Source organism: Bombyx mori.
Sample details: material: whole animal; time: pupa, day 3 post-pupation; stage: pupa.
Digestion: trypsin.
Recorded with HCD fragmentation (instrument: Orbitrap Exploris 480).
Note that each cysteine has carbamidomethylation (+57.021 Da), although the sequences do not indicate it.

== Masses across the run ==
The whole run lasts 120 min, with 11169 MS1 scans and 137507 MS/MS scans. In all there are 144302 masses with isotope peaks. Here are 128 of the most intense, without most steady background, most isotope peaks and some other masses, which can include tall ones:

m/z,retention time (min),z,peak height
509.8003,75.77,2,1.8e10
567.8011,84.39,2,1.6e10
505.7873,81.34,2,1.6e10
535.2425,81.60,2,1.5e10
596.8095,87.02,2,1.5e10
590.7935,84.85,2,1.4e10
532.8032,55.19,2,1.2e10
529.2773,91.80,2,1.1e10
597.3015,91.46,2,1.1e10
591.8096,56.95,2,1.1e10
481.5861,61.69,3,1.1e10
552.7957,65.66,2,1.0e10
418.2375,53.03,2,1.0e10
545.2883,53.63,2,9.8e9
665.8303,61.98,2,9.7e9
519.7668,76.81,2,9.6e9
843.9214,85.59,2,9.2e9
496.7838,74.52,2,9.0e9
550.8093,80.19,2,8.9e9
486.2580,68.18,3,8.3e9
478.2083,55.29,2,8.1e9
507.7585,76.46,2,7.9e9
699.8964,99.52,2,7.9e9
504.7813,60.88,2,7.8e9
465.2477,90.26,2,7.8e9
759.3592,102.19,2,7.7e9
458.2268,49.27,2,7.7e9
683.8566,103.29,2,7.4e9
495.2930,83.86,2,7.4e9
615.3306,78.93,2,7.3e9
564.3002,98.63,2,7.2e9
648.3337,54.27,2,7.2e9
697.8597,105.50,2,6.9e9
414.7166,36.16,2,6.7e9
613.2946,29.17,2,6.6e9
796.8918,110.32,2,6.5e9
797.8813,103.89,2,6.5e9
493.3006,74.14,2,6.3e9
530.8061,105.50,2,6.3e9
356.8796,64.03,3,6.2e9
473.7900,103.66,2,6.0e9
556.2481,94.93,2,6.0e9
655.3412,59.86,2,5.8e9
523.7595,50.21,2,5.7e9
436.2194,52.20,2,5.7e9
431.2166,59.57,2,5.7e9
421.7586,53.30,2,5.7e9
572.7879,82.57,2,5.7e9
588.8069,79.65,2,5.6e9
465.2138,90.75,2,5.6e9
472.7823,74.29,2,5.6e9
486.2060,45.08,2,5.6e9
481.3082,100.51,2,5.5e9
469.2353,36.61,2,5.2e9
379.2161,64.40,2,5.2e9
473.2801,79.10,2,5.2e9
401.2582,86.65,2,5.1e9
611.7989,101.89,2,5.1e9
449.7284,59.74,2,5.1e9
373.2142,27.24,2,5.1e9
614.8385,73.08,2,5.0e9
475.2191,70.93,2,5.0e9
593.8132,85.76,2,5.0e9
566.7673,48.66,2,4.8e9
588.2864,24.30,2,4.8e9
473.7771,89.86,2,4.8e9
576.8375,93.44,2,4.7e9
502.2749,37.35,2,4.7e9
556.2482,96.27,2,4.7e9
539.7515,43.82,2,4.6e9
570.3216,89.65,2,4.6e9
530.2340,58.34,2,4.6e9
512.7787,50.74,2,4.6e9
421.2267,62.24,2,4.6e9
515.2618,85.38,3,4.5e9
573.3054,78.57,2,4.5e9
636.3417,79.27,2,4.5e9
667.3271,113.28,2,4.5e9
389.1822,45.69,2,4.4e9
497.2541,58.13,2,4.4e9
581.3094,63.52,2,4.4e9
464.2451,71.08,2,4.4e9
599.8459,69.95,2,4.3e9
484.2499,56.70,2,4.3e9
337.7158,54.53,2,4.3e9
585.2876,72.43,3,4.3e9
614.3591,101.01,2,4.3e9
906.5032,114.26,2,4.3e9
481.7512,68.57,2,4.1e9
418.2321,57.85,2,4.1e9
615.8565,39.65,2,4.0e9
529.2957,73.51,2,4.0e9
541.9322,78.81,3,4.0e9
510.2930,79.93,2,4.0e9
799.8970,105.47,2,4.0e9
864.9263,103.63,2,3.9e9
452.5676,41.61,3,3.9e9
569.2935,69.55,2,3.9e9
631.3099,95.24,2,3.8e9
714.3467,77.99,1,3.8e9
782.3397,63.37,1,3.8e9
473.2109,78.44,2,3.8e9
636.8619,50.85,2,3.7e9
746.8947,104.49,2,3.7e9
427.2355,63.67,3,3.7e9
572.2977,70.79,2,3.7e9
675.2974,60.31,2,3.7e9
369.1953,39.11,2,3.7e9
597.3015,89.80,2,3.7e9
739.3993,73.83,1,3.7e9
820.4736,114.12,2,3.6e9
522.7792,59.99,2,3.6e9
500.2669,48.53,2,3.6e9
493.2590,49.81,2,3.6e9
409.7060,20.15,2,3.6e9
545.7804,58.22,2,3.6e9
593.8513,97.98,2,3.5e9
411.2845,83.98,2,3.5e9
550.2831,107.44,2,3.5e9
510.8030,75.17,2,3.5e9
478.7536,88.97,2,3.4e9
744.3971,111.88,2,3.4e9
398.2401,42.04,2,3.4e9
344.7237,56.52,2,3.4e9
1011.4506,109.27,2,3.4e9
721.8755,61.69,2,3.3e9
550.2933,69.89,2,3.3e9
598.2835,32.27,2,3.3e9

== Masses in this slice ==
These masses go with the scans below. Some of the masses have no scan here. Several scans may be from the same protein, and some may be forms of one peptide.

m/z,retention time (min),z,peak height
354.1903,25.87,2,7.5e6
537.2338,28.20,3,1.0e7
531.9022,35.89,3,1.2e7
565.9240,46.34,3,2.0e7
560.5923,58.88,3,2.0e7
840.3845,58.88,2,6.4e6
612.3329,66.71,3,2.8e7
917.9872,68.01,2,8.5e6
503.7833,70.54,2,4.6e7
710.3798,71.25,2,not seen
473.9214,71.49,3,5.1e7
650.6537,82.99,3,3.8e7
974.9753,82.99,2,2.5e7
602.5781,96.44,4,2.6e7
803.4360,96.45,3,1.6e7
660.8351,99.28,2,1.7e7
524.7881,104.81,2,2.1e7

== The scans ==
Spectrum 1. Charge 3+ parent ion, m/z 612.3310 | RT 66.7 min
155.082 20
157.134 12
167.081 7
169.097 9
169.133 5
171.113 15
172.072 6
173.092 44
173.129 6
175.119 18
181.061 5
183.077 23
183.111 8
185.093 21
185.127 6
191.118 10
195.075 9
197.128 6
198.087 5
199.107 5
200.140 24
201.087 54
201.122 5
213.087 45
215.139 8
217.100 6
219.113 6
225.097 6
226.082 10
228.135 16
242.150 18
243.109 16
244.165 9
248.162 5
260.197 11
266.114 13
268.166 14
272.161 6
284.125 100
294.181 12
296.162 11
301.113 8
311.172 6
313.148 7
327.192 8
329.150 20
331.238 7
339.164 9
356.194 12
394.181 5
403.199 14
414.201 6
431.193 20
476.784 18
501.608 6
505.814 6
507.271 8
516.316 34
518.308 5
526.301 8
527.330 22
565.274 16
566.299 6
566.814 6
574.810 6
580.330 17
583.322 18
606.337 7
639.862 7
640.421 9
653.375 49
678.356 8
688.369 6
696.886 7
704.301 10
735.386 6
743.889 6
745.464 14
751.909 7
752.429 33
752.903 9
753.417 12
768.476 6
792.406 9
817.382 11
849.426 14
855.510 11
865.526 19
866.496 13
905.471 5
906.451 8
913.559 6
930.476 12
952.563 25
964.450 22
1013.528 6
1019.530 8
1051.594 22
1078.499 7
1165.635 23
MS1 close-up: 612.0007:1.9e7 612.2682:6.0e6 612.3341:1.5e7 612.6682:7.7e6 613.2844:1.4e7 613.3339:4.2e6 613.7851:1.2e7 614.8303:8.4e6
Assignment: EAIQNLNGELVHGQAIK with an M+1 precursor
Confidence: probable
Could also be: EAIQ(deam)NLNGELVHGQAIK - outside chance
Interpreted peaks under the best match: 260.197 y2; 331.238 y3; 516.316 y5; 653.375 y6; 327.192 y6++; 865.526 y8; 1051.594 y10; 526.301 y10++; 1165.635 y11; 583.322 y11++; 639.862 y12++; 696.886 y13++; 201.087 b2; 574.810 y11-NH3++; 688.369 y13-NH3++; 751.909 y14-H2O++; 183.077 b2-H2O; 296.162 b3-H2O; 173.092 a2; 301.113 int(NGE); 356.194 int(IQN); 414.201 int(LNGE)

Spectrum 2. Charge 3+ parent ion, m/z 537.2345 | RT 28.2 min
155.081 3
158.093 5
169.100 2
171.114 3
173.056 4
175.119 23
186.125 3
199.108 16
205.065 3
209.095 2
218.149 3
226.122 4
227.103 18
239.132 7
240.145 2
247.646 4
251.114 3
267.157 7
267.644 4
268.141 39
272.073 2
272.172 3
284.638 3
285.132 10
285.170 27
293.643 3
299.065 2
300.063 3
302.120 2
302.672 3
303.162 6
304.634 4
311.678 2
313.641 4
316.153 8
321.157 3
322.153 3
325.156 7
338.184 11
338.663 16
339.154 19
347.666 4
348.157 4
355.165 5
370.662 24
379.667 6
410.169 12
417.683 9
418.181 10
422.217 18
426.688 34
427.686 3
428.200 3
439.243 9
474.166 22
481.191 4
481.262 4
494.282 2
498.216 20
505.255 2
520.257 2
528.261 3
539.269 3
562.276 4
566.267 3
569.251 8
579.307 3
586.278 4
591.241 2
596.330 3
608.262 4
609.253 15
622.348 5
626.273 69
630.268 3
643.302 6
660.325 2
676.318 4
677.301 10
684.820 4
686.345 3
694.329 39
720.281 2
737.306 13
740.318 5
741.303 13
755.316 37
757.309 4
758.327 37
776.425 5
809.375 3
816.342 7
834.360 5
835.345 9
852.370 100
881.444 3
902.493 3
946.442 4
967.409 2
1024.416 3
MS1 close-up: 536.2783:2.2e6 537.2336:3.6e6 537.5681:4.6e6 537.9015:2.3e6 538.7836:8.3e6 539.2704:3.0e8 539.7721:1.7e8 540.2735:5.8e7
Assignment: QRPGM(ox)GDPEQCYR
Confidence: secure
Interpreted peaks: 175.119 y1; 338.184 y2; 498.216 y3; 626.273 y4; 313.641 y4++; 755.316 y5; 852.370 y6; 426.688 y6++; 1024.416 y8; 285.170 b2; 439.243 b4; 586.278 b5; 293.643 b5++; 643.302 b6; 322.153 b6++; 758.327 b7; 379.667 b7++; 158.093 y1-NH3; 321.157 y2-NH3; 481.191 y3-NH3; 608.262 y4-H2O; 609.253 y4-NH3; 737.306 y5-H2O; 834.360 y6-H2O; 835.345 y6-NH3; 417.683 y6-H2O++; 267.157 b2-H2O; 268.141 b2-NH3; 422.217 b4-NH3; 569.251 b5-NH3; 284.638 b5-H2O++; 285.132 b5-NH3++; 694.329 b7-CH4SO; 740.318 b7-H2O; 370.662 b7-H2O++; 155.081 int(PG); 173.056 int(GD); 199.108 int(PE-CO); 205.065 int(GM(ox)); 227.103 int(PE); 302.120 int(PGM(ox)); 355.165 int(PEQ); 474.166 int(PGM(ox)GD); 418.181 y6-H2O++ iso1

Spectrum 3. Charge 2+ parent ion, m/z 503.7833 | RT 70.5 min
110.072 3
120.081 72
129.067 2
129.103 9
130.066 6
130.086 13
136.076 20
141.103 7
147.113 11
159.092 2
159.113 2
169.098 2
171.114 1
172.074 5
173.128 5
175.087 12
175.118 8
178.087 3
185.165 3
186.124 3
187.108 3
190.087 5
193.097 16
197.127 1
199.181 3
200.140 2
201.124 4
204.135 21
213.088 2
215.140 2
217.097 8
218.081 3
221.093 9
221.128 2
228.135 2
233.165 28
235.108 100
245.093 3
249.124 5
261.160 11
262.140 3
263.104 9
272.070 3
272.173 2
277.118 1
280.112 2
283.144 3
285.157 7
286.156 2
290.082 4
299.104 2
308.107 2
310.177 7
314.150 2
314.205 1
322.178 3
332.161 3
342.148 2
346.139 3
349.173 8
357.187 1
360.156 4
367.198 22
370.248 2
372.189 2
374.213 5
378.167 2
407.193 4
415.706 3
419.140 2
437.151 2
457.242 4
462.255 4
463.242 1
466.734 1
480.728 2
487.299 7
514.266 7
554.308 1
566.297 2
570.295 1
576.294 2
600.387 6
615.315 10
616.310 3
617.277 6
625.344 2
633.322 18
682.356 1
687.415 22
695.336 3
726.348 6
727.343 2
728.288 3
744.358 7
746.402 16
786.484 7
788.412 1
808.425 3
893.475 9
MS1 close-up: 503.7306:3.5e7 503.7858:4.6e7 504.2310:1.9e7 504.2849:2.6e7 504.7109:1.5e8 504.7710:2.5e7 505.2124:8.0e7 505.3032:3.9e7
Assignment: IFIGNLSDK
Confidence: secure
Interpreted peaks: 147.113 y1; 262.140 y2; 349.173 y3; 462.255 y4; 576.294 y5; 633.322 y6; 746.402 y7; 893.475 y8; 261.160 b2; 129.103 y1-H2O; 130.086 y1-NH3; 615.315 y6-H2O; 233.165 a2; 285.157 int(IGN); 372.189 int(GNLS); 120.081 Imm-F
Further peaks fit a co-eluting peptide: GYVSLLAQR, charge 2, m/z 503.79; its peaks: 175.118 y1; 221.093 b2; 374.213 y3; 407.193 b4; 487.299 y4; 600.387 y5; 687.415 y6; 786.484 y7

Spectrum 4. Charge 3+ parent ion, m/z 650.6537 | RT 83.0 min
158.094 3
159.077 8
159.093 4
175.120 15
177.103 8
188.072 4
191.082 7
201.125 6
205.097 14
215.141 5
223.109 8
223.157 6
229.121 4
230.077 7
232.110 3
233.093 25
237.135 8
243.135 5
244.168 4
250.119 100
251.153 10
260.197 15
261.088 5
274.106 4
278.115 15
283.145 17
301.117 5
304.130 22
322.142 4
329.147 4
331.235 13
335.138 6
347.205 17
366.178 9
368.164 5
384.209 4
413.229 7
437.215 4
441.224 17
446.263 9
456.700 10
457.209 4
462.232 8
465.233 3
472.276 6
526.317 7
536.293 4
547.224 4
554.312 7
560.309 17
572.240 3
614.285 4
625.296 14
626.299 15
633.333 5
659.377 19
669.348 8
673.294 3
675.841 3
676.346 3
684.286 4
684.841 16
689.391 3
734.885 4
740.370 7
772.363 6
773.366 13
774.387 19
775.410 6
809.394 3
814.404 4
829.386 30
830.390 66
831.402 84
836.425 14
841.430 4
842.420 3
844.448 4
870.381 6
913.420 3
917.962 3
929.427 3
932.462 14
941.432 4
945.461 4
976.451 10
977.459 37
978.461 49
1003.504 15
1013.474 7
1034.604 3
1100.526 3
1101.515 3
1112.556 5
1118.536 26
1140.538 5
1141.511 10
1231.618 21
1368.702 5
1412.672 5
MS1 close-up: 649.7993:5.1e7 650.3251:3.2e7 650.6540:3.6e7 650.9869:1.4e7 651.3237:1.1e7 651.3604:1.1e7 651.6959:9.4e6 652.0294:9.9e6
Assignment: NYGFVHLDATGDVNDAIK with an M+1 precursor
Confidence: secure
Interpreted peaks: 260.197 y2; 331.235 y3; 446.263 y4; 560.309 y5; 659.377 y6; 774.387 y7; 932.462 y9; 1003.504 y10; 1231.618 y12; 1368.702 y13; 684.841 y13++; 836.425 y16++; 917.962 y17++; 278.115 b2; 335.138 b3; 831.402 b7; 1118.536 b10; 675.841 y13-H2O++; 261.088 b2-NH3; 814.404 b7-NH3; 929.427 b8-NH3; 1100.526 b10-H2O; 1101.515 b10-NH3; 250.119 a2; 274.106 int(TGD); 301.117 int(NDA); 329.147 int(DVN); 366.178 int(HLD); 368.164 int(YGF); 437.215 int(HLDA); 441.224 int(GFVH); 676.346 y13-H2O++ iso1

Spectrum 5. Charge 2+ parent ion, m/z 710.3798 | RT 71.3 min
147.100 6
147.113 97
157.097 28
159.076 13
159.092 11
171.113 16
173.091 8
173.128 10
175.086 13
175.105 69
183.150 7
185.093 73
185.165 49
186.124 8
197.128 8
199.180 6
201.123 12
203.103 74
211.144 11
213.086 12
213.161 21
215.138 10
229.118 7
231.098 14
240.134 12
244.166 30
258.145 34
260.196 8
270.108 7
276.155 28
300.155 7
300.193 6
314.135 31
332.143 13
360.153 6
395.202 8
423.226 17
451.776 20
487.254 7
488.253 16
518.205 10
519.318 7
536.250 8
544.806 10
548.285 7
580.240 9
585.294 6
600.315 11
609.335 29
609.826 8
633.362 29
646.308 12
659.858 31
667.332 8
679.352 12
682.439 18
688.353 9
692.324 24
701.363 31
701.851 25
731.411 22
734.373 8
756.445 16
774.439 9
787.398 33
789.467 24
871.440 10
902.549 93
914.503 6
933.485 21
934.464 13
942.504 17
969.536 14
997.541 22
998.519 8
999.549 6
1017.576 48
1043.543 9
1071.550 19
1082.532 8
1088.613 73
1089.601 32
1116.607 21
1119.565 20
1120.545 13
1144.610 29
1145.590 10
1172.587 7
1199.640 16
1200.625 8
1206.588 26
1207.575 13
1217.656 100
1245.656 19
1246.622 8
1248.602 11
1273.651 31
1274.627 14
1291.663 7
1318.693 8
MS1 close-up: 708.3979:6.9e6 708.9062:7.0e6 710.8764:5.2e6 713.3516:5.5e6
Assignment: TTEADLRPLFEK
Confidence: secure
Interpreted peaks: 147.113 y1; 276.155 y2; 423.226 y3; 633.362 y5; 789.467 y6; 902.549 y7; 451.776 y7++; 1017.576 y8; 1088.613 y9; 544.806 y9++; 1217.656 y10; 609.335 y10++; 1318.693 y11; 659.858 y11++; 203.103 b2; 332.143 b3; 518.205 b5; 787.398 b7; 997.541 b9; 1144.610 b10; 1273.651 b11; 258.145 y2-H2O; 999.549 y8-H2O; 1199.640 y10-H2O; 1200.625 y10-NH3; 600.315 y10-H2O++; 185.093 b2-H2O; 314.135 b3-H2O; 175.105 a2; 969.536 a9; 1116.607 a10; 1245.656 a11; 701.363 precursor-H2O++; 701.851 precursor-NH3++; 183.150 int(PL-CO); 201.123 int(DL-CO); 211.144 int(PL); 213.086 int(TE-H2O); 229.118 int(DL); 231.098 int(TE); 300.155 int(ADL); 487.254 int(PLFE)

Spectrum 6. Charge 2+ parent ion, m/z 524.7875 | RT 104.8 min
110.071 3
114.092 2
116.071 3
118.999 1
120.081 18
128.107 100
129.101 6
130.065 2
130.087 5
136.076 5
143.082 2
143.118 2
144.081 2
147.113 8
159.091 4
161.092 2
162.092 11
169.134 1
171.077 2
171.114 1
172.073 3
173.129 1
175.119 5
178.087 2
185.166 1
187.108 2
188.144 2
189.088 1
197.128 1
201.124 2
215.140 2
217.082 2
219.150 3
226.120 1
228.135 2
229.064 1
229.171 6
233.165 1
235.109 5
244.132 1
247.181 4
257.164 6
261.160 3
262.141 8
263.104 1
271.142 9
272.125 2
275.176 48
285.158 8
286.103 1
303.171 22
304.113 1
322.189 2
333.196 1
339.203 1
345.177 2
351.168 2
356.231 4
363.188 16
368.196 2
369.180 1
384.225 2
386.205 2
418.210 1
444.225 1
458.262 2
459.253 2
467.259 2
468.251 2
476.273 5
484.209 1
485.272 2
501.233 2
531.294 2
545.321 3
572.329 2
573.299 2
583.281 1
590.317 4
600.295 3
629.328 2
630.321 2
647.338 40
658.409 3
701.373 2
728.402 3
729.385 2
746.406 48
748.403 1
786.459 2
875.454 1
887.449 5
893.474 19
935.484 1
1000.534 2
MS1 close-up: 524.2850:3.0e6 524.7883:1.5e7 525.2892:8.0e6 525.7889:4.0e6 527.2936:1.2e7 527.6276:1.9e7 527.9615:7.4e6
Assignment: (ac)-IFVGNLTDK
Confidence: favoured
Interpreted peaks: 147.113 y1; 262.141 y2; 363.188 y3; 476.273 y4; 590.317 y5; 647.338 y6; 746.406 y7; 893.474 y8; 303.171 b2; 573.299 b5; 129.101 y1-H2O; 130.087 y1-NH3; 244.132 y2-H2O; 345.177 y3-H2O; 458.262 y4-H2O; 629.328 y6-H2O; 728.402 y7-H2O; 729.385 y7-NH3; 285.158 b2-H2O; 384.225 b3-H2O; 128.107 a1; 275.176 a2; 172.073 int(GN); 189.088 int(TD-CO); 197.128 int(LT-H2O); 215.140 int(LT); 217.082 int(TD); 228.135 int(NL); 271.142 int(VGN); 386.205 int(GNLT); 418.210 int(FVGN); 120.081 Imm-F

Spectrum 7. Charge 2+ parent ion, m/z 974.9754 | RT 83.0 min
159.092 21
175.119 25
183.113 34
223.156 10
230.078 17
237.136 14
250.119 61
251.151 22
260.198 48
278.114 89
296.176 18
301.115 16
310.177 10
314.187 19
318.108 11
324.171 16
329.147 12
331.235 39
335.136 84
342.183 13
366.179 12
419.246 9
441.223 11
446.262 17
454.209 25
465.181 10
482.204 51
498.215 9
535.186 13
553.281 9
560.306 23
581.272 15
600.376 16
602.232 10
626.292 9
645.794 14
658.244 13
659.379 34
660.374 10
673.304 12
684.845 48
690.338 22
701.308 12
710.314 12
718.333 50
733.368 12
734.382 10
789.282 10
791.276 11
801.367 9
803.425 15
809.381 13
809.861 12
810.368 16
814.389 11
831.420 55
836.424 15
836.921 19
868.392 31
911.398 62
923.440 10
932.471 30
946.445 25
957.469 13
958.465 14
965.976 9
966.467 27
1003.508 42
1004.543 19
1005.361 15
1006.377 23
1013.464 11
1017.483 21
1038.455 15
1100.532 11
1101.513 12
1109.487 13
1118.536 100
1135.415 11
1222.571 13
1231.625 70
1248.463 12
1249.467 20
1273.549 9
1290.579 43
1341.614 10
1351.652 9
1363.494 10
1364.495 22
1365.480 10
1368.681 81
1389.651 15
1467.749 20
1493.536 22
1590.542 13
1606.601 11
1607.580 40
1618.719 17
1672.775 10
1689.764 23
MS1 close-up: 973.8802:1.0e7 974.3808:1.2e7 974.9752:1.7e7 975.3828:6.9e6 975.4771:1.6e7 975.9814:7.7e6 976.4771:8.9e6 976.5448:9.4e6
Assignment: NYGFVHLDATGDVNDAIK
Confidence: secure
Interpreted peaks: 260.198 y2; 331.235 y3; 446.262 y4; 560.306 y5; 659.379 y6; 932.471 y9; 1003.508 y10; 1231.625 y12; 1368.681 y13; 684.845 y13++; 1467.749 y14; 734.382 y14++; 836.424 y16++; 278.114 b2; 335.136 b3; 482.204 b4; 581.272 b5; 718.333 b6; 831.420 b7; 946.445 b8; 1017.483 b9; 1118.536 b10; 1290.579 b12; 645.794 b12++; 1389.651 b13; 1618.719 b15; 809.861 b15++; 1689.764 b16; 1351.652 y13-NH3; 318.108 b3-NH3; 465.181 b4-NH3; 701.308 b6-NH3; 814.389 b7-NH3; 1101.513 b10-NH3; 1273.549 b12-NH3; 250.119 a2; 454.209 a4; 553.281 a5; 690.338 a6; 803.425 a7; 965.976 precursor-H2O++; 966.467 precursor-NH3++; 223.156 int(HL-CO); 230.078 int(ND); 237.136 int(VH); 251.151 int(HL); 301.115 int(NDA); 329.147 int(DVN); 366.179 int(HLD); 441.223 int(GFVH); 810.368 b15++ iso1; 836.921 y16++ iso1

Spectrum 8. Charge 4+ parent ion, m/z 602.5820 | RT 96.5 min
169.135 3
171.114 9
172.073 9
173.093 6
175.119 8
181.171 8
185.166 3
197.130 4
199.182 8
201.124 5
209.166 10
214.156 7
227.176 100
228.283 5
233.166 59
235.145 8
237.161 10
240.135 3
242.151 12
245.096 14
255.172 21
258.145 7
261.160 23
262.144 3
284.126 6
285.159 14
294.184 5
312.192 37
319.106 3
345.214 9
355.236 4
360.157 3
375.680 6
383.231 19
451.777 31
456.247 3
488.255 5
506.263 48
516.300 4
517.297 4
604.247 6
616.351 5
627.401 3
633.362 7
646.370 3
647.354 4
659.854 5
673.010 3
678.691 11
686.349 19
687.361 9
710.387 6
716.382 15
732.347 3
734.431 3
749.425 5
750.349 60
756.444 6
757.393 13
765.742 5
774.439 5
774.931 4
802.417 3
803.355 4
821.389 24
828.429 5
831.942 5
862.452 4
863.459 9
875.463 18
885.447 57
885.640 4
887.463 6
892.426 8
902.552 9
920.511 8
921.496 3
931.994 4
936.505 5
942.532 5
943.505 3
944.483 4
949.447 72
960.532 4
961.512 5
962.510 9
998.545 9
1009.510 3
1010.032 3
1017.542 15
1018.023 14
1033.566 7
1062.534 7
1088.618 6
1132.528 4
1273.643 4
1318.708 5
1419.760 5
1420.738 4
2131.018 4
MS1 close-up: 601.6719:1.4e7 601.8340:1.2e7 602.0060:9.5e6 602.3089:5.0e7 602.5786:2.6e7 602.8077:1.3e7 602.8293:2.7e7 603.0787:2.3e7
Relative to scan 5, the neutral mass is about 987.55 Da heavier. The peaks in common include that scan's y5, y7, y7++, y9, y11 and y11++.
Assignment: IFIGNLSDKTTEADLRPLFEK
Confidence: probable
Interpreted peaks: 633.362 y5; 902.552 y7; 451.777 y7++; 1088.618 y9; 1318.708 y11; 659.854 y11++; 1419.760 y12; 710.387 y12++; 774.439 y13++; 831.942 y14++; 875.463 y15++; 931.994 y16++; 1017.542 y18++; 678.691 y18+++; 716.382 y19+++; 261.160 b2; 936.505 b17++; 258.145 y2-H2O; 687.361 b13-NH3++; 233.166 a2; 285.159 int(IGN)

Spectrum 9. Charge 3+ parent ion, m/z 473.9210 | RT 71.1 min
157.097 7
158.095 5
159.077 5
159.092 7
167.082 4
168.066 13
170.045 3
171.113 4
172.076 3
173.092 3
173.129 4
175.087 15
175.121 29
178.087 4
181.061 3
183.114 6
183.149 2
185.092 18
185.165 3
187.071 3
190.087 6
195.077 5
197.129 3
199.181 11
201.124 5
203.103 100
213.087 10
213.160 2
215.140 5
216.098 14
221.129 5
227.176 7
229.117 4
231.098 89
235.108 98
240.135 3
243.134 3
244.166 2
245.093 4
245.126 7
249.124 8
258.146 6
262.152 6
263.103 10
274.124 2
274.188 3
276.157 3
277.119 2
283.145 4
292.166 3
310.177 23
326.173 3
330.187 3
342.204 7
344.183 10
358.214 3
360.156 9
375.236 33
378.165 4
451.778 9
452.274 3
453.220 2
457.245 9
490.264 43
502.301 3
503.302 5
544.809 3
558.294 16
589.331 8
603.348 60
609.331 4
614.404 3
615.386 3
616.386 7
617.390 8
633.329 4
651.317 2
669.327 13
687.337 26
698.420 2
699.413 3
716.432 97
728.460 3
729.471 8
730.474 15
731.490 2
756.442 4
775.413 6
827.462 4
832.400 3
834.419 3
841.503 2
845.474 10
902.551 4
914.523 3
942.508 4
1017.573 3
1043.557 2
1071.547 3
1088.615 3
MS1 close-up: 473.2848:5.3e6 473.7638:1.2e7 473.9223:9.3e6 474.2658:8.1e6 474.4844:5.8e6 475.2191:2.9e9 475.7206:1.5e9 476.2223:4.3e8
Same neutral mass as scan 5, in a different charge state and at about the same time. The peaks in common include scan 5's b2, y2, y7, y7++, y8, y9, y9++ and y10++.
Assignment: TTEADLRPLFEK
Confidence: probable
Interpreted peaks: 276.157 y2; 902.551 y7; 451.778 y7++; 1017.573 y8; 1088.615 y9; 544.809 y9++; 609.331 y10++; 203.103 b2; 258.146 y2-H2O; 185.092 b2-H2O; 490.264 b9-H2O++
Further peaks fit a co-eluting peptide: TELLDLSR, charge 2, m/z 473.76; its peaks: 175.121 y1; 231.098 b2; 262.152 y2; 344.183 b3; 375.236 y3; 603.348 y5; 716.432 y6; 845.474 y7

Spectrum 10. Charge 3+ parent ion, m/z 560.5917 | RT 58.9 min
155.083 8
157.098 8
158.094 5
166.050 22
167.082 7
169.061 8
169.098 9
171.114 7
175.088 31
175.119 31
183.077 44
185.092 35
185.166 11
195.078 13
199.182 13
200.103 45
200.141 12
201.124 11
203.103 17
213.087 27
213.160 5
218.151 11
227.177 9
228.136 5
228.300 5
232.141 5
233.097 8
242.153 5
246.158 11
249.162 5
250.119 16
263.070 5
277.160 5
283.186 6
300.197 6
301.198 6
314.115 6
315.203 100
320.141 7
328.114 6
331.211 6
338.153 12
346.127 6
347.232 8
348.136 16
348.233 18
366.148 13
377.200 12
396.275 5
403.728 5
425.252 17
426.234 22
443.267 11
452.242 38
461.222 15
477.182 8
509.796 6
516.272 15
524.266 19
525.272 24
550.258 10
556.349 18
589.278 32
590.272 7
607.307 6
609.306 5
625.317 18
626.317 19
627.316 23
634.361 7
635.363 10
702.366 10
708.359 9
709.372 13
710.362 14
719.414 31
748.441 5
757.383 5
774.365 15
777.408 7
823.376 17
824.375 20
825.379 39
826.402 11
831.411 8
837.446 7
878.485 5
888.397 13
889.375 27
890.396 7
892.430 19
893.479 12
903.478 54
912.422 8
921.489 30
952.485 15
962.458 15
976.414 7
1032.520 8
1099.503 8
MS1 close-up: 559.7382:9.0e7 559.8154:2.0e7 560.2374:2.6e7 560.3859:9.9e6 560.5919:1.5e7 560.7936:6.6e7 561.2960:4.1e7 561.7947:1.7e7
Assignment: NYGFVHMENEQVGR
Confidence: probable
Interpreted peaks: 175.119 y1; 232.141 y2; 331.211 y3; 702.366 y6; 831.411 y7; 962.458 y8; 1099.503 y9; 550.258 y9++; 158.094 y1-NH3; 774.365 y13-H2O++; 250.119 a2

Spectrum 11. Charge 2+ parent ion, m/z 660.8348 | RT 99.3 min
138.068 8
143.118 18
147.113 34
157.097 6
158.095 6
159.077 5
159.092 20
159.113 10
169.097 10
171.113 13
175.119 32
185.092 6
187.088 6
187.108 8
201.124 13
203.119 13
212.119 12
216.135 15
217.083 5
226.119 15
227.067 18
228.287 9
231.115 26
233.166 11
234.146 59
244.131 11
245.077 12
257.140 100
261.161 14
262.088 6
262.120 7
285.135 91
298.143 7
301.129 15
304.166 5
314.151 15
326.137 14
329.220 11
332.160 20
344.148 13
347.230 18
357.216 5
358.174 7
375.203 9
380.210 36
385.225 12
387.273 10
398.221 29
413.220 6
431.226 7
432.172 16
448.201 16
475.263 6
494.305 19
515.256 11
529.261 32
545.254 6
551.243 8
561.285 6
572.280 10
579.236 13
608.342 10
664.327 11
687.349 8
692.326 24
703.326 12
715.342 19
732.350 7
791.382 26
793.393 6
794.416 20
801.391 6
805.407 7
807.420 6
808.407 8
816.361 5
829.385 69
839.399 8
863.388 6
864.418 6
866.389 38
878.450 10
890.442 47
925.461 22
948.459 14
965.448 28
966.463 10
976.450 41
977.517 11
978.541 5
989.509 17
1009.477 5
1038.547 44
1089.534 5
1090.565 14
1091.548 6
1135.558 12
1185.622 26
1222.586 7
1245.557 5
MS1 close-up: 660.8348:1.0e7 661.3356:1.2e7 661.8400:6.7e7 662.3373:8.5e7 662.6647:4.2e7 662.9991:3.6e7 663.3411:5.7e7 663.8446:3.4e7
Assignment: (+26)-FGTVVECDIVR
Confidence: outside chance
Interpreted peaks: 175.119 y1; 387.273 y3; 791.382 y6; 890.442 y7; 989.509 y8; 1090.565 y9; 231.115 b2; 332.160 b3; 431.226 b4; 158.095 y1-NH3; 314.151 b3-H2O; 413.220 b4-H2O; 203.119 a2; 304.166 a3

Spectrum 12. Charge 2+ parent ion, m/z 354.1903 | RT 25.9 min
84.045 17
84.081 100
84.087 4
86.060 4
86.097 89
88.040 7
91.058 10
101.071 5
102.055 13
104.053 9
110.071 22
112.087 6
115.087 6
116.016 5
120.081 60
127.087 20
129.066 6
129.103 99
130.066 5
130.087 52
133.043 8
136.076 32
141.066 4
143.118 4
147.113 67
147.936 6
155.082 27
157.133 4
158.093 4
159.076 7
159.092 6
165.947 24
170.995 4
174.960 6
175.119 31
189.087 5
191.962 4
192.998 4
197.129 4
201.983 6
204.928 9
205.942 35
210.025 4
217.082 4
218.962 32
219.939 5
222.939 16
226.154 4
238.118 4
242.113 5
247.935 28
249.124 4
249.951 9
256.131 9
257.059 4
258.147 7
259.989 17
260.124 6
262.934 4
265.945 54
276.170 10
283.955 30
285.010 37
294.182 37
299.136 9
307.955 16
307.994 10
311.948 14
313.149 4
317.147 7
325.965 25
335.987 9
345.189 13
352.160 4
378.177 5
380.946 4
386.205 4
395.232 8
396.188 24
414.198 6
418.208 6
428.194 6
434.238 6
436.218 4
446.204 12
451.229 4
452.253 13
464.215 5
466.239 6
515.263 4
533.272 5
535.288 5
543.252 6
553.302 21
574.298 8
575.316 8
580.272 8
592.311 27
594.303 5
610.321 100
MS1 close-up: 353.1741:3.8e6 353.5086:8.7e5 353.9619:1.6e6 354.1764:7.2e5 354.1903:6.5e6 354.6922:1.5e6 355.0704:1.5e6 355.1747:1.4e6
Assignment: PGTGTFK
Confidence: secure
Interpreted peaks: 147.113 y1; 294.182 y2; 395.232 y3; 452.253 y4; 553.302 y5; 610.321 y6; 155.082 b2; 256.131 b3; 313.149 b4; 414.198 b5; 129.103 y1-H2O; 130.087 y1-NH3; 276.170 y2-H2O; 434.238 y4-H2O; 535.288 y5-H2O; 592.311 y6-H2O; 238.118 b3-H2O; 396.188 b5-H2O; 543.252 b6-H2O; 127.087 a2; 386.205 a5; 345.189 precursor-H2O++; 242.113 int(TGT-H2O); 260.124 int(TGT); 317.147 int(GTGT); 84.081 Imm-K-NH3; 120.081 Imm-F

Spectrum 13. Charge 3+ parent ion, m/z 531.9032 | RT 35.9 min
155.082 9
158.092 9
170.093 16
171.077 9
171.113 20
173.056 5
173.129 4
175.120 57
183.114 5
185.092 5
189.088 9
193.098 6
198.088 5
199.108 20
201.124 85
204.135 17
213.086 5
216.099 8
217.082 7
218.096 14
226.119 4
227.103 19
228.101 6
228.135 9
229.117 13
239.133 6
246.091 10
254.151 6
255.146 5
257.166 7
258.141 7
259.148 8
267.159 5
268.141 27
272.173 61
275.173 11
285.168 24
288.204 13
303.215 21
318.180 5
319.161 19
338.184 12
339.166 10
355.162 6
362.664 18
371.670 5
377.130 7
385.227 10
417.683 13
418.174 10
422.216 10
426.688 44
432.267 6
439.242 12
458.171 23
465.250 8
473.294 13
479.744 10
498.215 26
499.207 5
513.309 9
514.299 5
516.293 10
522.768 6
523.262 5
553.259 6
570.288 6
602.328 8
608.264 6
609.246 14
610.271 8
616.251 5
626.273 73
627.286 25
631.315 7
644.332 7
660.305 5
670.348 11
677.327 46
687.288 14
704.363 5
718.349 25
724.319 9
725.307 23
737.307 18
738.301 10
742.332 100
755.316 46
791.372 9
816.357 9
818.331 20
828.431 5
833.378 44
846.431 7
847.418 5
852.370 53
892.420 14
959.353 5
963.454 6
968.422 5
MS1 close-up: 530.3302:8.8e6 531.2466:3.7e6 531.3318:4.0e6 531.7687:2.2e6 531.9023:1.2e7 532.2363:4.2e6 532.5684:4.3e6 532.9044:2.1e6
Relative to scan 2, this peptide measures about 15.99 Da lighter. Shared peaks include that scan's b4, y1, y2, y3, y4, y5, y6 and y6++. Shifted by that mass, divided by the ion's charge: that scan's b5 to 570.288, b7 to 742.332, b7++ to 371.670.
Assignment: QRPGMGDPEQCYR
Confidence: secure
Interpreted peaks: 175.120 y1; 338.184 y2; 498.215 y3; 626.273 y4; 755.316 y5; 852.370 y6; 426.688 y6++; 285.168 b2; 439.242 b4; 570.288 b5; 742.332 b7; 371.670 b7++; 968.422 b9; 158.092 y1-NH3; 608.264 y4-H2O; 609.246 y4-NH3; 737.307 y5-H2O; 417.683 y6-H2O++; 418.174 y6-NH3++; 267.159 b2-H2O; 268.141 b2-NH3; 422.216 b4-NH3; 553.259 b5-NH3; 724.319 b7-H2O; 725.307 b7-NH3; 362.664 b7-H2O++; 155.082 int(PG); 173.056 int(GD); 185.092 int(DP-CO); 199.108 int(PE-CO); 213.086 int(DP); 227.103 int(PE); 246.091 int(GMG); 355.162 int(PEQ); 458.171 int(PGMGD)
Further peaks fit a co-eluting peptide: DLDSDNNIR, charge 2, m/z 531.25; its peaks: 229.117 b2; 288.204 y2; 516.293 y4; 631.315 y5; 718.349 y6; 833.378 y7

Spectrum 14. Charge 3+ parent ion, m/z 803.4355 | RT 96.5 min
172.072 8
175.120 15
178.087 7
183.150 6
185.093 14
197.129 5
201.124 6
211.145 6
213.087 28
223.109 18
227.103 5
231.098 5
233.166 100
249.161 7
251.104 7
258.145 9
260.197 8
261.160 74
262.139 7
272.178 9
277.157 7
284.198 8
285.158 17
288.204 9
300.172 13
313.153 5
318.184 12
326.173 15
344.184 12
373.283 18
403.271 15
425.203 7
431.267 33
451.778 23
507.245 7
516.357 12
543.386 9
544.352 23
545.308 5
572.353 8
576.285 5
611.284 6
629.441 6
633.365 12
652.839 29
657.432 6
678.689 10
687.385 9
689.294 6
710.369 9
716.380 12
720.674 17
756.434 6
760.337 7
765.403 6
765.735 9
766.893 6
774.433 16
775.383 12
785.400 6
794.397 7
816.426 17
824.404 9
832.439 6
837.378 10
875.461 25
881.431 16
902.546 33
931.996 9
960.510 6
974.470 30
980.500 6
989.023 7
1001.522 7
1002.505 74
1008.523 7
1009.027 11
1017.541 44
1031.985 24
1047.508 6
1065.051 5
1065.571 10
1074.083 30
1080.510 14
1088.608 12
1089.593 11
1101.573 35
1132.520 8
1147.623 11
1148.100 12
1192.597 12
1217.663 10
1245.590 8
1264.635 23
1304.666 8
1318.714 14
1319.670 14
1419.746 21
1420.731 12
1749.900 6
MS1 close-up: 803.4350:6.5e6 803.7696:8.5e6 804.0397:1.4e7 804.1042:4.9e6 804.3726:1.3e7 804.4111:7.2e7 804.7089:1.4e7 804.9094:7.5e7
Assignment: IFIGNLSDKTTEADLRPLFEK with an M+1 precursor
Confidence: secure
Interpreted peaks: 633.365 y5; 902.546 y7; 451.778 y7++; 1088.608 y9; 1217.663 y10; 1318.714 y11; 1419.746 y12; 710.369 y12++; 774.433 y13++; 1749.900 y15; 875.461 y15++; 931.996 y16++; 989.023 y17++; 1017.541 y18++; 678.689 y18+++; 1074.083 y19++; 716.380 y19+++; 1147.623 y20++; 765.403 y20+++; 261.160 b2; 431.267 b4; 545.308 b5; 1089.593 b10; 1319.670 b12; 258.145 y2-H2O; 980.500 y17-NH3++; 1008.523 y18-H2O++; 1009.027 y18-NH3++; 1065.051 y19-H2O++; 1065.571 y19-NH3++; 233.166 a2; 403.271 a4; 285.158 int(IGN); 318.184 int(FIG); 765.735 y20+++ iso1

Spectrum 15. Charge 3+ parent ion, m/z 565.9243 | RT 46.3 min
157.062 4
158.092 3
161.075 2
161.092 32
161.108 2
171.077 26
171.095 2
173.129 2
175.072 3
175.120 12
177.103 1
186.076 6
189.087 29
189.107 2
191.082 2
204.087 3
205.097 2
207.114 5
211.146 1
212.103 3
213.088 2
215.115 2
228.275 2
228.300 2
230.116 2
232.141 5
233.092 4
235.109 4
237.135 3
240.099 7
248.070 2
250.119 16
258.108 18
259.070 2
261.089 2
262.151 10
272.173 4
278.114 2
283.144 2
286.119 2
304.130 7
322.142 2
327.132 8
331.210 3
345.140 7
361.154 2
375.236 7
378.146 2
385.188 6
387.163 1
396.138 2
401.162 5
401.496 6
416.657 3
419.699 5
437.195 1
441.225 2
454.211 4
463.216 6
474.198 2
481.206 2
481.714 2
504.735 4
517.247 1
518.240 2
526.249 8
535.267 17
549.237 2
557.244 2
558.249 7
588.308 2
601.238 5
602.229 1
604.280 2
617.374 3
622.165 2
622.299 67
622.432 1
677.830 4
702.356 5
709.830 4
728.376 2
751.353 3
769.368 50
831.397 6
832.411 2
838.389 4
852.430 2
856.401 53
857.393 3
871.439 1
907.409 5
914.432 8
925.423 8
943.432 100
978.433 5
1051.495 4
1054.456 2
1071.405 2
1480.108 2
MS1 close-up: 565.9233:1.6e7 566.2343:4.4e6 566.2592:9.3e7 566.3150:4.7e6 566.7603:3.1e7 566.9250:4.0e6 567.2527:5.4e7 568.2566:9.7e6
Against scan 10, the neutral mass is about 16.00 Da heavier. Shared peaks include scan 10's y1, y2, y3, y6 and y7. Moved by the same mass, divided by the ion's charge: that scan's y9++ to 558.249.
Assignment: NYGFVHM(ox)ENEQVGR
Confidence: probable
Interpreted peaks: 175.120 y1; 232.141 y2; 331.210 y3; 588.308 y5; 702.356 y6; 831.397 y7; 978.433 y8; 558.249 y9++; 709.830 y12++; 278.114 b2; 158.092 y1-NH3; 215.115 y2-NH3; 914.432 y8-CH4SO; 481.206 y8-NH3++; 1051.495 y9-CH4SO; 526.249 y9-CH4SO++; 677.830 y12-CH4SO++; 261.089 b2-NH3; 250.119 a2
Further peaks fit a co-eluting peptide: STSSFSCLSR, charge 2, m/z 566.26; its peaks: 189.087 b2; 262.151 y2; 375.236 y3; 535.267 y4; 622.299 y5; 769.368 y6; 856.401 y7; 943.432 y8

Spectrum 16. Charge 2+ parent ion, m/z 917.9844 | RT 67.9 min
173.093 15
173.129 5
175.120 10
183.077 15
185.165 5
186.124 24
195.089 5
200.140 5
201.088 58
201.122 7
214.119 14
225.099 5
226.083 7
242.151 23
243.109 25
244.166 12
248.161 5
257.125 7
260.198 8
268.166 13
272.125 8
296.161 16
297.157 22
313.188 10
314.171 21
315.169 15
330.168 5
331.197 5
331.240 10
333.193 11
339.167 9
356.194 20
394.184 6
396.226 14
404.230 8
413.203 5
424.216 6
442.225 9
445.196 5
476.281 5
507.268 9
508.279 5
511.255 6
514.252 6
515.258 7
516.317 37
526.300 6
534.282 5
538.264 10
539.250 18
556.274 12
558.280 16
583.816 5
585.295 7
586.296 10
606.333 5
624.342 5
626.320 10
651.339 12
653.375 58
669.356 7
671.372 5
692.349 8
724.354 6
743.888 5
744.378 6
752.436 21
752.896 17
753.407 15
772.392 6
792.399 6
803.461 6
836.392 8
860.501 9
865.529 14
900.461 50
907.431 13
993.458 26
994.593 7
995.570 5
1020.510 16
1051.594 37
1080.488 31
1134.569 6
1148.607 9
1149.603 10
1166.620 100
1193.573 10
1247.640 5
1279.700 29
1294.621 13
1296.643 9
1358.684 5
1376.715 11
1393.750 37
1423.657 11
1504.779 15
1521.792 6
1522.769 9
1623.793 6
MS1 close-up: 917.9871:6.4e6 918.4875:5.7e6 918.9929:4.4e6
Assignment: EAIQNLN(deam)GELVHGQAIK
Confidence: secure
Interpreted peaks: 260.198 y2; 331.240 y3; 516.317 y5; 653.375 y6; 752.436 y7; 865.529 y8; 1051.594 y10; 526.300 y10++; 1166.620 y11; 583.816 y11++; 1279.700 y12; 1393.750 y13; 1521.792 y14; 201.088 b2; 314.171 b3; 442.225 b4; 556.274 b5; 669.356 b6; 1148.607 y11-H2O; 1149.603 y11-NH3; 1376.715 y13-NH3; 1504.779 y14-NH3; 752.896 y14-NH3++; 183.077 b2-H2O; 296.161 b3-H2O; 424.216 b4-H2O; 538.264 b5-H2O; 539.250 b5-NH3; 651.339 b6-H2O; 1358.684 b13-H2O; 173.093 a2; 195.089 int(HG); 242.151 int(IQ); 243.109 int(QN); 257.125 int(GQA); 313.188 int(AIQ); 356.194 int(IQN); 394.184 int(HGQA)

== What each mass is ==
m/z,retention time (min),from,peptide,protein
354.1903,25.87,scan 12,PGTGTFK,lark
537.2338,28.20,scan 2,QRPGM(ox)GDPEQCYR,lark
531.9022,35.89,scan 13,QRPGMGDPEQCYR,lark
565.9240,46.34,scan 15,NYGFVHM(ox)ENEQVGR,lark
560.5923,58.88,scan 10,NYGFVHMENEQVGR,lark
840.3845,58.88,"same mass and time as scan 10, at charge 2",NYGFVHMENEQVGR,lark
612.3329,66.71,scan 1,EAIQNLNGELVHGQAIK with an M+1 precursor,lark
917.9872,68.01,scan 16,EAIQNLN(deam)GELVHGQAIK,lark
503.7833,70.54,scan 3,IFIGNLSDK,lark
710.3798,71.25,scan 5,TTEADLRPLFEK,lark
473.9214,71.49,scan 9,TTEADLRPLFEK,lark
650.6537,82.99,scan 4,NYGFVHLDATGDVNDAIK with an M+1 precursor,lark
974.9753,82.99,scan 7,NYGFVHLDATGDVNDAIK,lark
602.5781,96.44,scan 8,IFIGNLSDKTTEADLRPLFEK,lark
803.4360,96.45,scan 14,IFIGNLSDKTTEADLRPLFEK with an M+1 precursor,lark
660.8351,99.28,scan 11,(+26)-FGTVVECDIVR (only a guess),"lark, if the peptide is right"
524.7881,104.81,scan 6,(ac)-IFVGNLTDK (uncertain),"lark, if the peptide is right"

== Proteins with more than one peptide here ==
- Scans 1, 2, 3, 4, 5, 7, 8, 9, 10, 12, 13, 14, 15 and 16: 8 peptides of Lark-PA (lark, Q5I7M6). These scans cover residues 2-29, 41-71, 120-137 and 160-172 of its 343 residues. Scans 6 and 11 may belong here too.